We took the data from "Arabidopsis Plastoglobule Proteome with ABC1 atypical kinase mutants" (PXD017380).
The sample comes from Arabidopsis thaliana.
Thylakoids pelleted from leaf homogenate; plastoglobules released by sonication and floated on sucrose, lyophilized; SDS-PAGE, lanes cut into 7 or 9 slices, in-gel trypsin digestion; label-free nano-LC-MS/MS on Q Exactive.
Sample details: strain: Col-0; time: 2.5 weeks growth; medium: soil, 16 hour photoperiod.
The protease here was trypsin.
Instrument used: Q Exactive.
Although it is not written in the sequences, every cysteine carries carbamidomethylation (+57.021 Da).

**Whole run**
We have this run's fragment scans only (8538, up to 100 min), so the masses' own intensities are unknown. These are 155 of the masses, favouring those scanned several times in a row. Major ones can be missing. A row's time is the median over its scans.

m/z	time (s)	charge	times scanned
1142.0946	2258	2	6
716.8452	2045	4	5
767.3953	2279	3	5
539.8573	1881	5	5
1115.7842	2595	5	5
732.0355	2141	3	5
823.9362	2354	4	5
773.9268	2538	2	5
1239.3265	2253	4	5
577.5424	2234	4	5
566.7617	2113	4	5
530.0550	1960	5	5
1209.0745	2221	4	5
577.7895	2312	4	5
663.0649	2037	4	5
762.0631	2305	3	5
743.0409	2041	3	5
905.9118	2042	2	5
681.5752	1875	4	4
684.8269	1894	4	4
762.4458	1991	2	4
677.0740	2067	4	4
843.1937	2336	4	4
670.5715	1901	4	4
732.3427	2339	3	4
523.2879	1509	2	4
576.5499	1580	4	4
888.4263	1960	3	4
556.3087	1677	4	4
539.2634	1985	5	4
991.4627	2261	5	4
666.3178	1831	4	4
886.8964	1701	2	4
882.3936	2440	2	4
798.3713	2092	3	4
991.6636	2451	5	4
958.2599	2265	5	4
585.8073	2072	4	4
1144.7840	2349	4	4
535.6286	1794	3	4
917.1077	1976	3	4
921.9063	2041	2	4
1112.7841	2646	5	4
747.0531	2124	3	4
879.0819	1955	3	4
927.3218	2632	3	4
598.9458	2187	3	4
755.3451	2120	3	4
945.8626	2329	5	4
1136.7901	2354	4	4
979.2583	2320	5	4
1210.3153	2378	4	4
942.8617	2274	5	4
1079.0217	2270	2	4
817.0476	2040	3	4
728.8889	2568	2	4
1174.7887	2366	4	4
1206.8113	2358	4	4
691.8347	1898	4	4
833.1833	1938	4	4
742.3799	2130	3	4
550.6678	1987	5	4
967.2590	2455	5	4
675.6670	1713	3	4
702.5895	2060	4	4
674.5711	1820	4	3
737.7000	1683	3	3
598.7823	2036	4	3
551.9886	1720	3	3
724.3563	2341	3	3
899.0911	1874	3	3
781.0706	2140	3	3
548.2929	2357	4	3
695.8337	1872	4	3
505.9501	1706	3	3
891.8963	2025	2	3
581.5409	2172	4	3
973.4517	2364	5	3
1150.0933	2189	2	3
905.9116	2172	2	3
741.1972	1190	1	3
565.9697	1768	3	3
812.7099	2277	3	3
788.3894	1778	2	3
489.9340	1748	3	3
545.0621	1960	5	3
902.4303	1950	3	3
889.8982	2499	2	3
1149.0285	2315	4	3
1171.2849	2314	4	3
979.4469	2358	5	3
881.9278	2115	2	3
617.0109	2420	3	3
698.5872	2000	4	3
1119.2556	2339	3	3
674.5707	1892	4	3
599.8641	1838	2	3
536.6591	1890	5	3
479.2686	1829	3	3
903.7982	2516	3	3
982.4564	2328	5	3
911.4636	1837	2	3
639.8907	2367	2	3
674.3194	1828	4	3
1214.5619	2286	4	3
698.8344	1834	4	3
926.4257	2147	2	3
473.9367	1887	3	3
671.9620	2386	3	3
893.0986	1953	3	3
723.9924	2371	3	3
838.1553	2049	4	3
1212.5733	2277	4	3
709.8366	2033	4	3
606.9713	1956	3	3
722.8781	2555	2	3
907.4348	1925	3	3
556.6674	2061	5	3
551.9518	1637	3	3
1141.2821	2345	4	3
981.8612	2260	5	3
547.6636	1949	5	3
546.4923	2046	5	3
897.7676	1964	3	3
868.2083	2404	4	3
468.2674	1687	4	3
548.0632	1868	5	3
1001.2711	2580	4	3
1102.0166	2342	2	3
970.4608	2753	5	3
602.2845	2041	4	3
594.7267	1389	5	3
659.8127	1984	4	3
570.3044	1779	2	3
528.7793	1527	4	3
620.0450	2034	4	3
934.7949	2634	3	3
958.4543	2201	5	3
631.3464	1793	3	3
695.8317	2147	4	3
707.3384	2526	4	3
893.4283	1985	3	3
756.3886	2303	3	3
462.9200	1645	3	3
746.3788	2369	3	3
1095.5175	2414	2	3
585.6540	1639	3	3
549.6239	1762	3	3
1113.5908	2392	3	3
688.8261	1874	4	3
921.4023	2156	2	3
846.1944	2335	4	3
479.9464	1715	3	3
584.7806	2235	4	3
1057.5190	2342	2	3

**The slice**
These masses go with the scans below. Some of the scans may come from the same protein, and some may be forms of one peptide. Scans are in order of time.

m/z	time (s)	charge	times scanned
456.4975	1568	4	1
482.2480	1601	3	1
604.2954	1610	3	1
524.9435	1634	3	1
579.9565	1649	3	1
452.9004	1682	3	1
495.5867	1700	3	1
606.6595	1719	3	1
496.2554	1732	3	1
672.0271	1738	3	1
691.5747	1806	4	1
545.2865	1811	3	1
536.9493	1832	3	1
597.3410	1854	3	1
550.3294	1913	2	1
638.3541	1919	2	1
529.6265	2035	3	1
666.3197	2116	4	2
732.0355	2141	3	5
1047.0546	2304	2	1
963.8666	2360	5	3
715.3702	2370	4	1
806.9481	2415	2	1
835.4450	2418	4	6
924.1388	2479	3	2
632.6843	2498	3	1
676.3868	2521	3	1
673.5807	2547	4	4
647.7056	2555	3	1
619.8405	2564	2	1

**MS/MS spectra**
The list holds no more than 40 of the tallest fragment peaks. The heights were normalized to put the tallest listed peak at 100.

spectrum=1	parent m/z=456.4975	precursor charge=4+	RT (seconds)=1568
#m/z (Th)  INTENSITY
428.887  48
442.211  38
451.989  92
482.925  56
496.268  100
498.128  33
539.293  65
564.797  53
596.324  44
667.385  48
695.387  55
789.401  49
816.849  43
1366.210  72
Fragment assignments: 496.268 (y8(2+)), 564.797 (y9(2+)), 428.887 (y11(3+)), 539.293 (b5), 596.324 (b6), 695.387 (b7), 482.925 (b13(3+)), 789.401 (b14(2+)), 451.989 (precursor-H2O(4+))
Hits:
- GIRPDGVHTLDREMVK 90%
Protein: Translation initiation factor IF-2, chloroplastic (At1g17220, Q9SHI1)

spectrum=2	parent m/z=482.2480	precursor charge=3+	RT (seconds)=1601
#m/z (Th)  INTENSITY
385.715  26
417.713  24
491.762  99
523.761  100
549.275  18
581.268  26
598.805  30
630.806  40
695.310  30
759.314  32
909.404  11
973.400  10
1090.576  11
Fragment assignments: 417.713 (y7(2+)), 523.761 (y9(2+)), 581.268 (y10(2+)), 630.806 (y11(2+)), 385.715 (y7-CH4SO(2+)), 598.805 (y11-CH4SO(2+))
Hits:
- ALVDPDGAM(ox)RDIR 90%
Protein: Zeta-carotene desaturase, chloroplastic/chromoplastic (ZDS1, Q38893)

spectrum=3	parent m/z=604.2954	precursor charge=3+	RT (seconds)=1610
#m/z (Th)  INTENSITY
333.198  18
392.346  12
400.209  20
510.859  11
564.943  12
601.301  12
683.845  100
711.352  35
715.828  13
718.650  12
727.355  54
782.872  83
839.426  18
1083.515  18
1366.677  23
Fragment assignments: 333.198 (y2), 711.352 (y5), 839.426 (y6), 1083.515 (y8), 1366.677 (y11), 683.845 (y11(2+)), 727.355 (y12(2+)), 782.872 (y13-NH3(2+))
Hits:
- TQQSPSVDEKYSQWK 90%
Protein: WD-40 repeat-containing protein MSI4 (MSI4, O22607)

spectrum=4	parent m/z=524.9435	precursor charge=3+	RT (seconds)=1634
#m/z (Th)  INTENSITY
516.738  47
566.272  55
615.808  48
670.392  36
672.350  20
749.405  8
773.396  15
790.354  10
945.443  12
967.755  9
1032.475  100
Fragment assignments: 773.396 (y6), 945.443 (y8), 1032.475 (y9), 516.738 (y9(2+)), 566.272 (y10(2+)), 615.808 (y11(2+)), 672.350 (y12(2+))
Hits:
- GATLVVSGDGRYYSK 90%
Protein: Probable phosphoglucomutase, cytoplasmic 1 (At1g23190, O49299)

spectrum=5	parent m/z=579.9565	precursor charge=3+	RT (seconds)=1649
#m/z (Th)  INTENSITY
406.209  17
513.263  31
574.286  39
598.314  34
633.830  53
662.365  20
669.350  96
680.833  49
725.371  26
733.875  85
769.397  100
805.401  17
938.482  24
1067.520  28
Fragment assignments: 406.209 (y3), 662.365 (y5), 938.482 (y7), 1067.520 (y8), 598.314 (y9(2+)), 633.830 (y10(2+)), 669.350 (y11(2+)), 733.875 (y12(2+)), 769.397 (y13(2+)), 513.263 (y13(3+)), 574.286 (precursor-NH3(3+))
Hits:
- EAAEAAKEFEKQMQK 99%
Protein: Protein PLASTID TRANSCRIPTIONALLY ACTIVE 16, chloroplastic (PTAC16, Q9STF2)

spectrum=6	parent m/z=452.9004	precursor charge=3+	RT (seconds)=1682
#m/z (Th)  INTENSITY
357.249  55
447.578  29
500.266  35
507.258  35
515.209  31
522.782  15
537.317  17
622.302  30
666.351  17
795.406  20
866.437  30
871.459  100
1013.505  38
Fragment assignments: 537.317 (y4), 666.351 (y5), 795.406 (y6), 866.437 (y7), 1013.505 (y8), 507.258 (y8(2+)), 622.302 (y10(2+))
Hits:
- ITEFAEEKFSR 99%
Protein: External alternative NAD(P)H-ubiquinone oxidoreductase B2, mitochondrial (NDB2, Q94BV7)

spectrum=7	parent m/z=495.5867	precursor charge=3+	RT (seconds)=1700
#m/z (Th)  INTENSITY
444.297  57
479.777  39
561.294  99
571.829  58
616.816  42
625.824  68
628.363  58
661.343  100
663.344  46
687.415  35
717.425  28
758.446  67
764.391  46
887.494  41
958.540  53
Fragment assignments: 444.297 (y4), 687.415 (y6), 758.446 (y7), 887.494 (y8), 958.540 (y9), 479.777 (y9(2+)), 561.294 (y10(2+)), 625.824 (y11(2+)), 661.343 (y12(2+)), 616.816 (y11-H2O(2+))
Hits:
- YAEYAEAKDLGVR 99%
Protein: Starch synthase 2, chloroplastic/amyloplastic (SS2, Q9MAC8)

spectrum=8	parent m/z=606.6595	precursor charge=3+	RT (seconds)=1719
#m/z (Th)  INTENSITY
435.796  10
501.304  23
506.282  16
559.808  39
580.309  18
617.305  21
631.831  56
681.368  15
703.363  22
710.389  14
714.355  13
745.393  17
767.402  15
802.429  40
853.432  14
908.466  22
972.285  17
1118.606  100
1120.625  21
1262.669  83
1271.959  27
Fragment assignments: 617.305 (y5), 745.393 (y6), 908.466 (y7), 1118.606 (y9), 559.808 (y9(2+)), 1262.669 (y11), 631.831 (y11(2+)), 681.368 (y12(2+)), 802.429 (y15(2+))
Hits:
- LTANGVGSPIYKFEGHK 90%
Protein: WD-40 repeat-containing protein MSI4 (MSI4, O22607)

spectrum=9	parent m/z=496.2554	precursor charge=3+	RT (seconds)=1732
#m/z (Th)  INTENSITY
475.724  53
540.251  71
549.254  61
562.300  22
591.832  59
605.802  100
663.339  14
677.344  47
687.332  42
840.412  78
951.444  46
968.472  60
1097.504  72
Fragment assignments: 677.344 (y6), 840.412 (y7), 968.472 (y8), 1097.504 (y9), 549.254 (y9(2+)), 605.802 (y10(2+)), 687.332 (y11(2+)), 951.444 (y8-NH3), 475.724 (y8-H2O(2+)), 540.251 (y9-H2O(2+))
Hits:
- LYIEQYEKDASK 99%
Protein: Probable phosphoglucomutase, cytoplasmic 1 (At1g23190, O49299) (or a close relative)

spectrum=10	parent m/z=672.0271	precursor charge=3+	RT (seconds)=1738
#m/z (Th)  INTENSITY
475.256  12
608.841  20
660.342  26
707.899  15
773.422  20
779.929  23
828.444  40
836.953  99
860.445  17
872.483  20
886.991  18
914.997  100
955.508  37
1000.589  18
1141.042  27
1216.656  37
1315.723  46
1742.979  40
Fragment assignments: 475.256 (y4), 660.342 (y6), 773.422 (y7), 872.483 (y8), 1000.589 (y9), 1216.656 (y11), 608.841 (y11(2+)), 1315.723 (y12), 707.899 (y13(2+)), 779.929 (y15(2+)), 836.953 (y16(2+)), 914.997 (y18(2+)), 828.444 (y16-NH3(2+))
Hits:
- NAGVNGSVVSEKVLANDNVK 99%
Protein: Chaperonin 60 subunit beta 2, chloroplastic (CPN60B2, Q9LJE4)

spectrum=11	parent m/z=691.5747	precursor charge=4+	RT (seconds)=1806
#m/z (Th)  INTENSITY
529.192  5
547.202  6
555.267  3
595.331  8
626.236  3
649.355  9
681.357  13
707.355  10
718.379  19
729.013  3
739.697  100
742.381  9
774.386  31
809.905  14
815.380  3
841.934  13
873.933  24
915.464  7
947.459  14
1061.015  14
Fragment assignments: 595.331 (y10(2+)), 681.357 (y12(2+)), 774.386 (y14(2+)), 809.905 (y15(2+)), 873.933 (y17(2+)), 947.459 (y18(2+)), 707.355 (y20(3+)), 739.697 (y21(3+)), 547.202 (b6), 649.355 (y12-CH4SO(2+)), 841.934 (y17-CH4SO(2+)), 915.464 (y18-CH4SO(2+)), 529.192 (b6-H2O), 626.236 (b7-H2O)
Hits:
- SDTGGEPPEFGAAADGDADRNM(ox)ILGKR 90%
Protein: Probable phosphoglucomutase, cytoplasmic 1 (At1g23190, O49299)

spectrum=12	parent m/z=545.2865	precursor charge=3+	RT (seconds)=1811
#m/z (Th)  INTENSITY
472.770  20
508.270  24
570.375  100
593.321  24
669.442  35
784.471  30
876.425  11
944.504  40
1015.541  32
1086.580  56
Fragment assignments: 570.375 (y5), 669.442 (y6), 784.471 (y7), 944.504 (y8), 1015.541 (y9), 508.270 (y9(2+)), 1086.580 (y10), 593.321 (y11(2+))
Hits:
- ADVYVAACDVPGIKR 99%
Protein: Zeta-carotene desaturase, chloroplastic/chromoplastic (ZDS1, Q38893)

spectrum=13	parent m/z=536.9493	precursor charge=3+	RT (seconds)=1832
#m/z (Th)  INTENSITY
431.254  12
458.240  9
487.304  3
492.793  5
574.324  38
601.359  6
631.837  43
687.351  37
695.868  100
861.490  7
Fragment assignments: 487.304 (y4), 492.793 (y8(2+)), 574.324 (y9(2+)), 631.837 (y10(2+)), 695.868 (y11(2+)), 687.351 (y11-NH3(2+))
Hits:
- AFQDYNNRLAQLR 90%
Protein: Protein HIGH CHLOROPHYLL FLUORESCENCE PHENOTYPE 173, chloroplastic (HCF173, Q8W4D6)

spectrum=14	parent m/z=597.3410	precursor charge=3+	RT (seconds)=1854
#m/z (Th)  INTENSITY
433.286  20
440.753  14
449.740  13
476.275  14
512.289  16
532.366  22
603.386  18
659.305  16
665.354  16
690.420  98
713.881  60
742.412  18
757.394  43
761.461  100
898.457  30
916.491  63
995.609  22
Fragment assignments: 433.286 (y4), 603.386 (y6), 690.420 (y7), 761.461 (y8), 742.412 (b8), 916.491 (b10), 898.457 (b10-H2O), 449.740 (b10-H2O(2+)), 713.881 (b16-H2O(2+))
Hits:
- AGDGKVTLSSLASAVSAKK 90%
Protein: Translation initiation factor IF-2, chloroplastic (At1g17220, Q9SHI1)

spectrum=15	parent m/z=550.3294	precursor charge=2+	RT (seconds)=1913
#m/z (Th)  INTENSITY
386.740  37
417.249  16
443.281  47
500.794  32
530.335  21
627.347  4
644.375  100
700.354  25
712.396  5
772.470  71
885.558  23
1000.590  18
Fragment assignments: 417.249 (y3), 530.335 (y4), 644.375 (y5), 772.470 (y6), 386.740 (y6(2+)), 885.558 (y7), 443.281 (y7(2+)), 1000.590 (y8), 500.794 (y8(2+)), 627.347 (y5-NH3)
Hits:
- VDIKNILER 99%
Protein: phosphoglucomutase (alpha-D-glucose-1,6-bisphosphate-dependent) (At5g17530, A0A1P8BGI7)

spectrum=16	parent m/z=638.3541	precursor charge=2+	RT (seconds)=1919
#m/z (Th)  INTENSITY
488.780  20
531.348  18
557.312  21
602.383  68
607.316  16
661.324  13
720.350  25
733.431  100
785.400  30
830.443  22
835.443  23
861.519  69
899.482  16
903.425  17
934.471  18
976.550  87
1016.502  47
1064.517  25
Fragment assignments: 531.348 (y5), 602.383 (y6), 733.431 (y7), 861.519 (y8), 976.550 (y9), 488.780 (y9(2+)), 903.425 (b9), 1016.502 (b10)
Hits:
- ADIDKMATGLIK 99%
Protein: Elongation factor G, chloroplastic (CPEFG, Q9SI75)

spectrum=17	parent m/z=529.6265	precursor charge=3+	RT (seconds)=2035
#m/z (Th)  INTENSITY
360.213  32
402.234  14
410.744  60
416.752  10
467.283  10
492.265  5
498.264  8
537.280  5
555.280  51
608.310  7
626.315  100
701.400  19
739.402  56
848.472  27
Fragment assignments: 498.264 (y4), 555.280 (y5), 626.315 (y6), 739.402 (y7), 701.400 (b6), 848.472 (b7), 608.310 (y6-H2O)
Hits:
- TPIKNFFLAGSYTK 90%
Protein: Zeta-carotene desaturase, chloroplastic/chromoplastic (ZDS1, Q38893)

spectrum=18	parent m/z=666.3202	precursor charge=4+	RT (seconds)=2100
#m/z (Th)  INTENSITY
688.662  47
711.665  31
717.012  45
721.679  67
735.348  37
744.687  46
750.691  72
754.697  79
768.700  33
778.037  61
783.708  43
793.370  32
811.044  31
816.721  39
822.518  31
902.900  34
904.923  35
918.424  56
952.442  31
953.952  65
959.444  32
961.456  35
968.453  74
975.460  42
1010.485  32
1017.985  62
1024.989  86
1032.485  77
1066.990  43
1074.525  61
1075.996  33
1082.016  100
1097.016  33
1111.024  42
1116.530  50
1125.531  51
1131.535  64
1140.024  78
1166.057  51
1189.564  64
Fragment assignments: -
Hits: no confident match

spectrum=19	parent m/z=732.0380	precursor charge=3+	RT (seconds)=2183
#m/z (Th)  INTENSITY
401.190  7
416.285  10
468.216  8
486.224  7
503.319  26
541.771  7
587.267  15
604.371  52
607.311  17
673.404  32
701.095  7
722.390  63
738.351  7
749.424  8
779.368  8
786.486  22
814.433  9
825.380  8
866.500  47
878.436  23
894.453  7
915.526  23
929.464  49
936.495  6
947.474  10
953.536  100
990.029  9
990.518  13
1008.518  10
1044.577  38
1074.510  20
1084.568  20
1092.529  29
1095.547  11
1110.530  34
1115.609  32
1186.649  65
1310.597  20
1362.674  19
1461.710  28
Fragment assignments: 416.285 (y4), 503.319 (y5), 604.371 (y6), 866.500 (y8), 953.536 (y9), 1084.568 (y10), 1362.674 (y12), 1461.710 (y13), 947.474 (b9), 1110.530 (b10), 749.424 (y7-H2O), 936.495 (y9-NH3), 486.224 (b5-H2O), 587.267 (b6-H2O), 814.433 (b8-H2O), 929.464 (b9-H2O), 1092.529 (b10-H2O), 1310.597 (b12-H2O)
Hits:
- ESSSITKVDYMSVYTSGLVK 90%
Protein: phosphoglucomutase (alpha-D-glucose-1,6-bisphosphate-dependent) (At5g17530, A0A1P8BGI7)
Probably mixed in: QFAAEEISAQVLR [z=2] - 673.404 (y6), 786.486 (y7), 915.526 (y8), 1044.577 (y9), 1115.609 (y10), 1186.649 (y11)

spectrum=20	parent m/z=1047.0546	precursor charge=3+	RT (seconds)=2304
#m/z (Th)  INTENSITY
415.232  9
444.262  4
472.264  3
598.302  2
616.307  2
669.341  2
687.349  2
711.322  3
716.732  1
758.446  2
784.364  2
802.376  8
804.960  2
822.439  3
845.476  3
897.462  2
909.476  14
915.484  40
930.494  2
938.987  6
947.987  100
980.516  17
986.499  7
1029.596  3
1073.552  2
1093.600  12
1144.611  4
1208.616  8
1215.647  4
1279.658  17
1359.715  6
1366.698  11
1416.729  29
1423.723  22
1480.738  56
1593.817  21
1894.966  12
Fragment assignments: -
Hits: no reliable match
Some peaks fit a peptide that may have been co-isolated: VVPGFLGGSADLASSNM(ox)TLLK [z=2] - 822.439 (y7), 909.476 (y8), 1208.616 (y11), 1279.658 (y12), 1480.738 (y15), 1593.817 (y16), 1894.966 (y19)

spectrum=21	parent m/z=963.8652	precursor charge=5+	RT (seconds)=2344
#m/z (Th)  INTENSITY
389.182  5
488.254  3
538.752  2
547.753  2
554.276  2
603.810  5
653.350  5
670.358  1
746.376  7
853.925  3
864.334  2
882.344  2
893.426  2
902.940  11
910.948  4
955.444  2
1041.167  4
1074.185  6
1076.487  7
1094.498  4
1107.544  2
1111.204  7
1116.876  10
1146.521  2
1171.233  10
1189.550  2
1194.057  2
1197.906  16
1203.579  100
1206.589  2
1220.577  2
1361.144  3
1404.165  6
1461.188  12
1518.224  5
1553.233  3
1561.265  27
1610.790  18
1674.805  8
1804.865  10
Fragment assignments: -
Hits: unassigned

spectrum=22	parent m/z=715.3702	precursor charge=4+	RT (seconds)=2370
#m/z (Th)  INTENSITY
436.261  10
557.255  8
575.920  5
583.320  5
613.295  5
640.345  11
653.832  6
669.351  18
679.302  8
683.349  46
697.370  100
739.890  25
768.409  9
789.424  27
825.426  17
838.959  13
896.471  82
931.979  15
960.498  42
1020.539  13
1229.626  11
Fragment assignments: 436.261 (y4), 583.320 (y5), 640.345 (y6), 697.370 (y7), 768.409 (y8), 825.426 (y9), 557.255 (b6), 683.349 (b13(2+)), 739.890 (b14(2+)), 789.424 (b15(2+)), 838.959 (b16(2+)), 896.471 (b17(2+)), 931.979 (b18(2+)), 960.498 (b19(2+))
Hits:
- AAGDLEKPLEGFHIVVDAGNGAGGFFAAK 99%
Protein: phosphoglucomutase (alpha-D-glucose-1,6-bisphosphate-dependent) (At5g17530, A0A1P8BGI7)

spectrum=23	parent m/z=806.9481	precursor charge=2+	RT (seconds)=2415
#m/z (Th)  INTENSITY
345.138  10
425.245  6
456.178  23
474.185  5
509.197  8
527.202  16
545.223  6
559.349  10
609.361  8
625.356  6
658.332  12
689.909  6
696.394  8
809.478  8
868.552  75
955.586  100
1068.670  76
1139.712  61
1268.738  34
Fragment assignments: 559.349 (y5), 868.552 (y8), 955.586 (y9), 1068.670 (y10), 1139.712 (y11), 1268.738 (y12), 345.138 (b3), 474.185 (b4), 545.223 (b5), 689.909 (y13-H2O(2+)), 456.178 (b4-H2O), 609.361 (PLVDLA internal)
Hits:
- ESQEALSPLVDLALK 90%
Protein: Probable phosphoglucomutase, cytoplasmic 1 (At1g23190, O49299)

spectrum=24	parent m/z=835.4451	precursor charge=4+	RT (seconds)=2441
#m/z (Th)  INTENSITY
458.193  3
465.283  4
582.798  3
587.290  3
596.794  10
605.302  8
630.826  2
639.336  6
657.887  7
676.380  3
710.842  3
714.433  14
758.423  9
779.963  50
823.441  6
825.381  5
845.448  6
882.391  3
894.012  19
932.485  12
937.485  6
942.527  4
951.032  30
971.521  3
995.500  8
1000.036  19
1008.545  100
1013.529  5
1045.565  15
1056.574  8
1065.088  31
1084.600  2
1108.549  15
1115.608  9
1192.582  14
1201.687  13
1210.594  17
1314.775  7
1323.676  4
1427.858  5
Fragment assignments: -
Hits: unassigned

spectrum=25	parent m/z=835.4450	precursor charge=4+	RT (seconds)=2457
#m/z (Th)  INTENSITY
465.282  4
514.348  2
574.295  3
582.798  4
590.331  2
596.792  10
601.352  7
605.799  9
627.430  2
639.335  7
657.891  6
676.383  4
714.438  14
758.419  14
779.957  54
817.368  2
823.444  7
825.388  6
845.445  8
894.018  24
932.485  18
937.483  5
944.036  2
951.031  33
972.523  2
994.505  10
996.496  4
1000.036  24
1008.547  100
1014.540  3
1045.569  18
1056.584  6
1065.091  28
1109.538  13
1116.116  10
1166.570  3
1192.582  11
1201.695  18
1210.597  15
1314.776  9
Fragment assignments: -
Hits: not identified

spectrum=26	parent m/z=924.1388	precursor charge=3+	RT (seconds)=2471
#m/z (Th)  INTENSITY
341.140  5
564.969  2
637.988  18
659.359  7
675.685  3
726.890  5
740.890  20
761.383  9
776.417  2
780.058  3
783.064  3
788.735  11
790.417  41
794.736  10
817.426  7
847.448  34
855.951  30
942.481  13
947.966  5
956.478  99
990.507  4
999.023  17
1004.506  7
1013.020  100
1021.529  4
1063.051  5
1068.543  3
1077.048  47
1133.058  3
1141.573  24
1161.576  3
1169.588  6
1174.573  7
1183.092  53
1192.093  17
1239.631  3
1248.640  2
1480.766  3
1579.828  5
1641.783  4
Fragment assignments: -
Hits: not identified

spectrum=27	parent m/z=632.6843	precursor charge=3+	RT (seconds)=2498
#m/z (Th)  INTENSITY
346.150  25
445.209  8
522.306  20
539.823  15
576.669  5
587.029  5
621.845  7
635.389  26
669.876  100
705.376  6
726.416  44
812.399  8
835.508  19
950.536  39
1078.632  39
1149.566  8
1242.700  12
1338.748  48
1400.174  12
Fragment assignments: 522.306 (y4), 635.389 (y5), 835.508 (y7), 950.536 (y8), 1078.632 (y9), 539.823 (y9(2+)), 1338.748 (y11), 669.876 (y11(2+)), 726.416 (y12(2+)), 346.150 (b3), 445.209 (b4)
Hits:
- DMVVLPYKDSLLLFSR 99%
Protein: Glucose-6-phosphate isomerase 1, chloroplastic (PGI1, Q8H103)

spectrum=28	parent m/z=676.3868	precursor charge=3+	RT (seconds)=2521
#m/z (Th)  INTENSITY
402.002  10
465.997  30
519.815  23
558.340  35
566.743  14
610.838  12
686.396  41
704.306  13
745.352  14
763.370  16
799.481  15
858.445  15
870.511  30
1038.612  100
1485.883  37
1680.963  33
Fragment assignments: 558.340 (y5), 686.396 (y6), 799.481 (y7), 870.511 (y8), 1038.612 (y10), 519.815 (y10(2+)), 763.370 (b8), 745.352 (b8-H2O), 858.445 (b9-H2O)
Hits:
- TSIM(ox)SAVGLLPAALQGINVR 90%
Protein: Glucose-6-phosphate isomerase 1, chloroplastic (PGI1, Q8H103)

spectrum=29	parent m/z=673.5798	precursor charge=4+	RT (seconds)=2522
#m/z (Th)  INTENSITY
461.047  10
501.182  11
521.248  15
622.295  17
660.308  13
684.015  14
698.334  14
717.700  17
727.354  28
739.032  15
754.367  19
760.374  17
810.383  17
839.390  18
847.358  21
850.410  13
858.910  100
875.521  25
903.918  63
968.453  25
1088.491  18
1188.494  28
Fragment assignments: -
Hits: none found

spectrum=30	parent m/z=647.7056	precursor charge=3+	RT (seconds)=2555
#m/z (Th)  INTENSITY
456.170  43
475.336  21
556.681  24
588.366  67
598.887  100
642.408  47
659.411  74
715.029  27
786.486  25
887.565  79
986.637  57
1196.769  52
Fragment assignments: 475.336 (y4), 887.565 (y8), 986.637 (y9), 1196.769 (y11), 598.887 (y11(2+)), 642.408 (y12(2+)), 456.170 (b4-H2O)
Hits:
- ESQEALSPLVDLALKLSK 60%
Protein: Probable phosphoglucomutase, cytoplasmic 1 (At1g23190, O49299), if the peptide is right

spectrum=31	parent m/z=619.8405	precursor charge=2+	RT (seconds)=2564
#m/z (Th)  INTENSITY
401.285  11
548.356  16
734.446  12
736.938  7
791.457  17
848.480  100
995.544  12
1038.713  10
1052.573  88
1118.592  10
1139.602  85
Fragment assignments: 401.285 (y3), 548.356 (y4), 734.446 (y5), 791.457 (y6), 848.480 (y7), 995.544 (y8), 1052.573 (y9), 1139.602 (y10)
Hits:
- VSGFGGWFLLR 99%
Protein: phosphoglucomutase (alpha-D-glucose-1,6-bisphosphate-dependent) (At5g17530, A0A1P8BGI7)

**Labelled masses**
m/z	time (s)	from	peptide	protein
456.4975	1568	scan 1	GIRPDGVHTLDREMVK	At1g17220
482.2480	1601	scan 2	ALVDPDGAM(ox)RDIR	ZDS1
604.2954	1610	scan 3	TQQSPSVDEKYSQWK	MSI4
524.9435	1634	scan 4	GATLVVSGDGRYYSK	At1g23190
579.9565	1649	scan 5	EAAEAAKEFEKQMQK	PTAC16
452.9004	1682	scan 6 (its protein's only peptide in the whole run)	ITEFAEEKFSR	NDB2 (rests on one peptide)
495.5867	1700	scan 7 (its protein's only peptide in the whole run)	YAEYAEAKDLGVR	SS2 (rests on one peptide)
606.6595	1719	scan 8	LTANGVGSPIYKFEGHK	MSI4
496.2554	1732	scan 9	LYIEQYEKDASK	At1g23190 (or a close relative)
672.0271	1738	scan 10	NAGVNGSVVSEKVLANDNVK	CPN60B2
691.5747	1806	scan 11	SDTGGEPPEFGAAADGDADRNM(ox)ILGKR	At1g23190
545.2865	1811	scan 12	ADVYVAACDVPGIKR	ZDS1
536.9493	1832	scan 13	AFQDYNNRLAQLR	HCF173
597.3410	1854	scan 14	AGDGKVTLSSLASAVSAKK	At1g17220
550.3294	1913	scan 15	VDIKNILER	phosphoglucomutase (alpha-D-glucose-1,6-bisphosphate-dependent) (A0A1P8BGI7)
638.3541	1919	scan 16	ADIDKMATGLIK	CPEFG
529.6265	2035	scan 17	TPIKNFFLAGSYTK	ZDS1
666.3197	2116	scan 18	unlabelled	-
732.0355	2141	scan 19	ESSSITKVDYMSVYTSGLVK	phosphoglucomutase (alpha-D-glucose-1,6-bisphosphate-dependent) (A0A1P8BGI7)
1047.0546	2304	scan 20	unlabelled	-
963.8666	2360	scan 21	unlabelled	-
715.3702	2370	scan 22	AAGDLEKPLEGFHIVVDAGNGAGGFFAAK	phosphoglucomutase (alpha-D-glucose-1,6-bisphosphate-dependent) (A0A1P8BGI7)
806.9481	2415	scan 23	ESQEALSPLVDLALK	At1g23190
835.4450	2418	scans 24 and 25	unlabelled	-
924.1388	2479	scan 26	unlabelled	-
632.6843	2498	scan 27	DMVVLPYKDSLLLFSR	PGI1
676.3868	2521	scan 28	TSIM(ox)SAVGLLPAALQGINVR	PGI1
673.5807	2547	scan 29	unlabelled	-
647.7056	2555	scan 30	ESQEALSPLVDLALKLSK (uncertain)	At1g23190, if the peptide is right
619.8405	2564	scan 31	VSGFGGWFLLR	phosphoglucomutase (alpha-D-glucose-1,6-bisphosphate-dependent) (A0A1P8BGI7)

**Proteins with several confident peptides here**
- Scans 1 and 14: 2 peptides of Translation initiation factor IF-2, chloroplastic (At1g17220, Q9SHI1). These scans cover residues 446-461 and 784-802 of its 1026 residues.
- Scans 2, 12 and 17: 3 peptides of Zeta-carotene desaturase, chloroplastic/chromoplastic (ZDS1, Q38893). These scans cover residues 194-206, 330-344 and 496-509 of its 558 residues.
- Scans 3 and 8: 2 peptides of WD-40 repeat-containing protein MSI4 (MSI4, O22607). These scans cover residues 58-72 and 370-386 of its 507 residues.
- Scans 4, 9, 11 and 23: 4 peptides of Probable phosphoglucomutase, cytoplasmic 1 (At1g23190, O49299). These scans cover residues 54-68, 285-311, 537-548 and 552-566 of its 583 residues. 1 of the peptides could also come from a close relative. Scan 30 may belong here too.
- Scans 15, 19, 22 and 31: 4 peptides of phosphoglucomutase (alpha-D-glucose-1,6-bisphosphate-dependent) (At5g17530, A0A1P8BGI7). These scans cover residues 227-235, 254-273, 278-306 and 555-565 of its 638 residues.
- Scans 27 and 28: 2 peptides of Glucose-6-phosphate isomerase 1, chloroplastic (PGI1, Q8H103). These scans cover residues 309-328 and 369-384 of its 613 residues.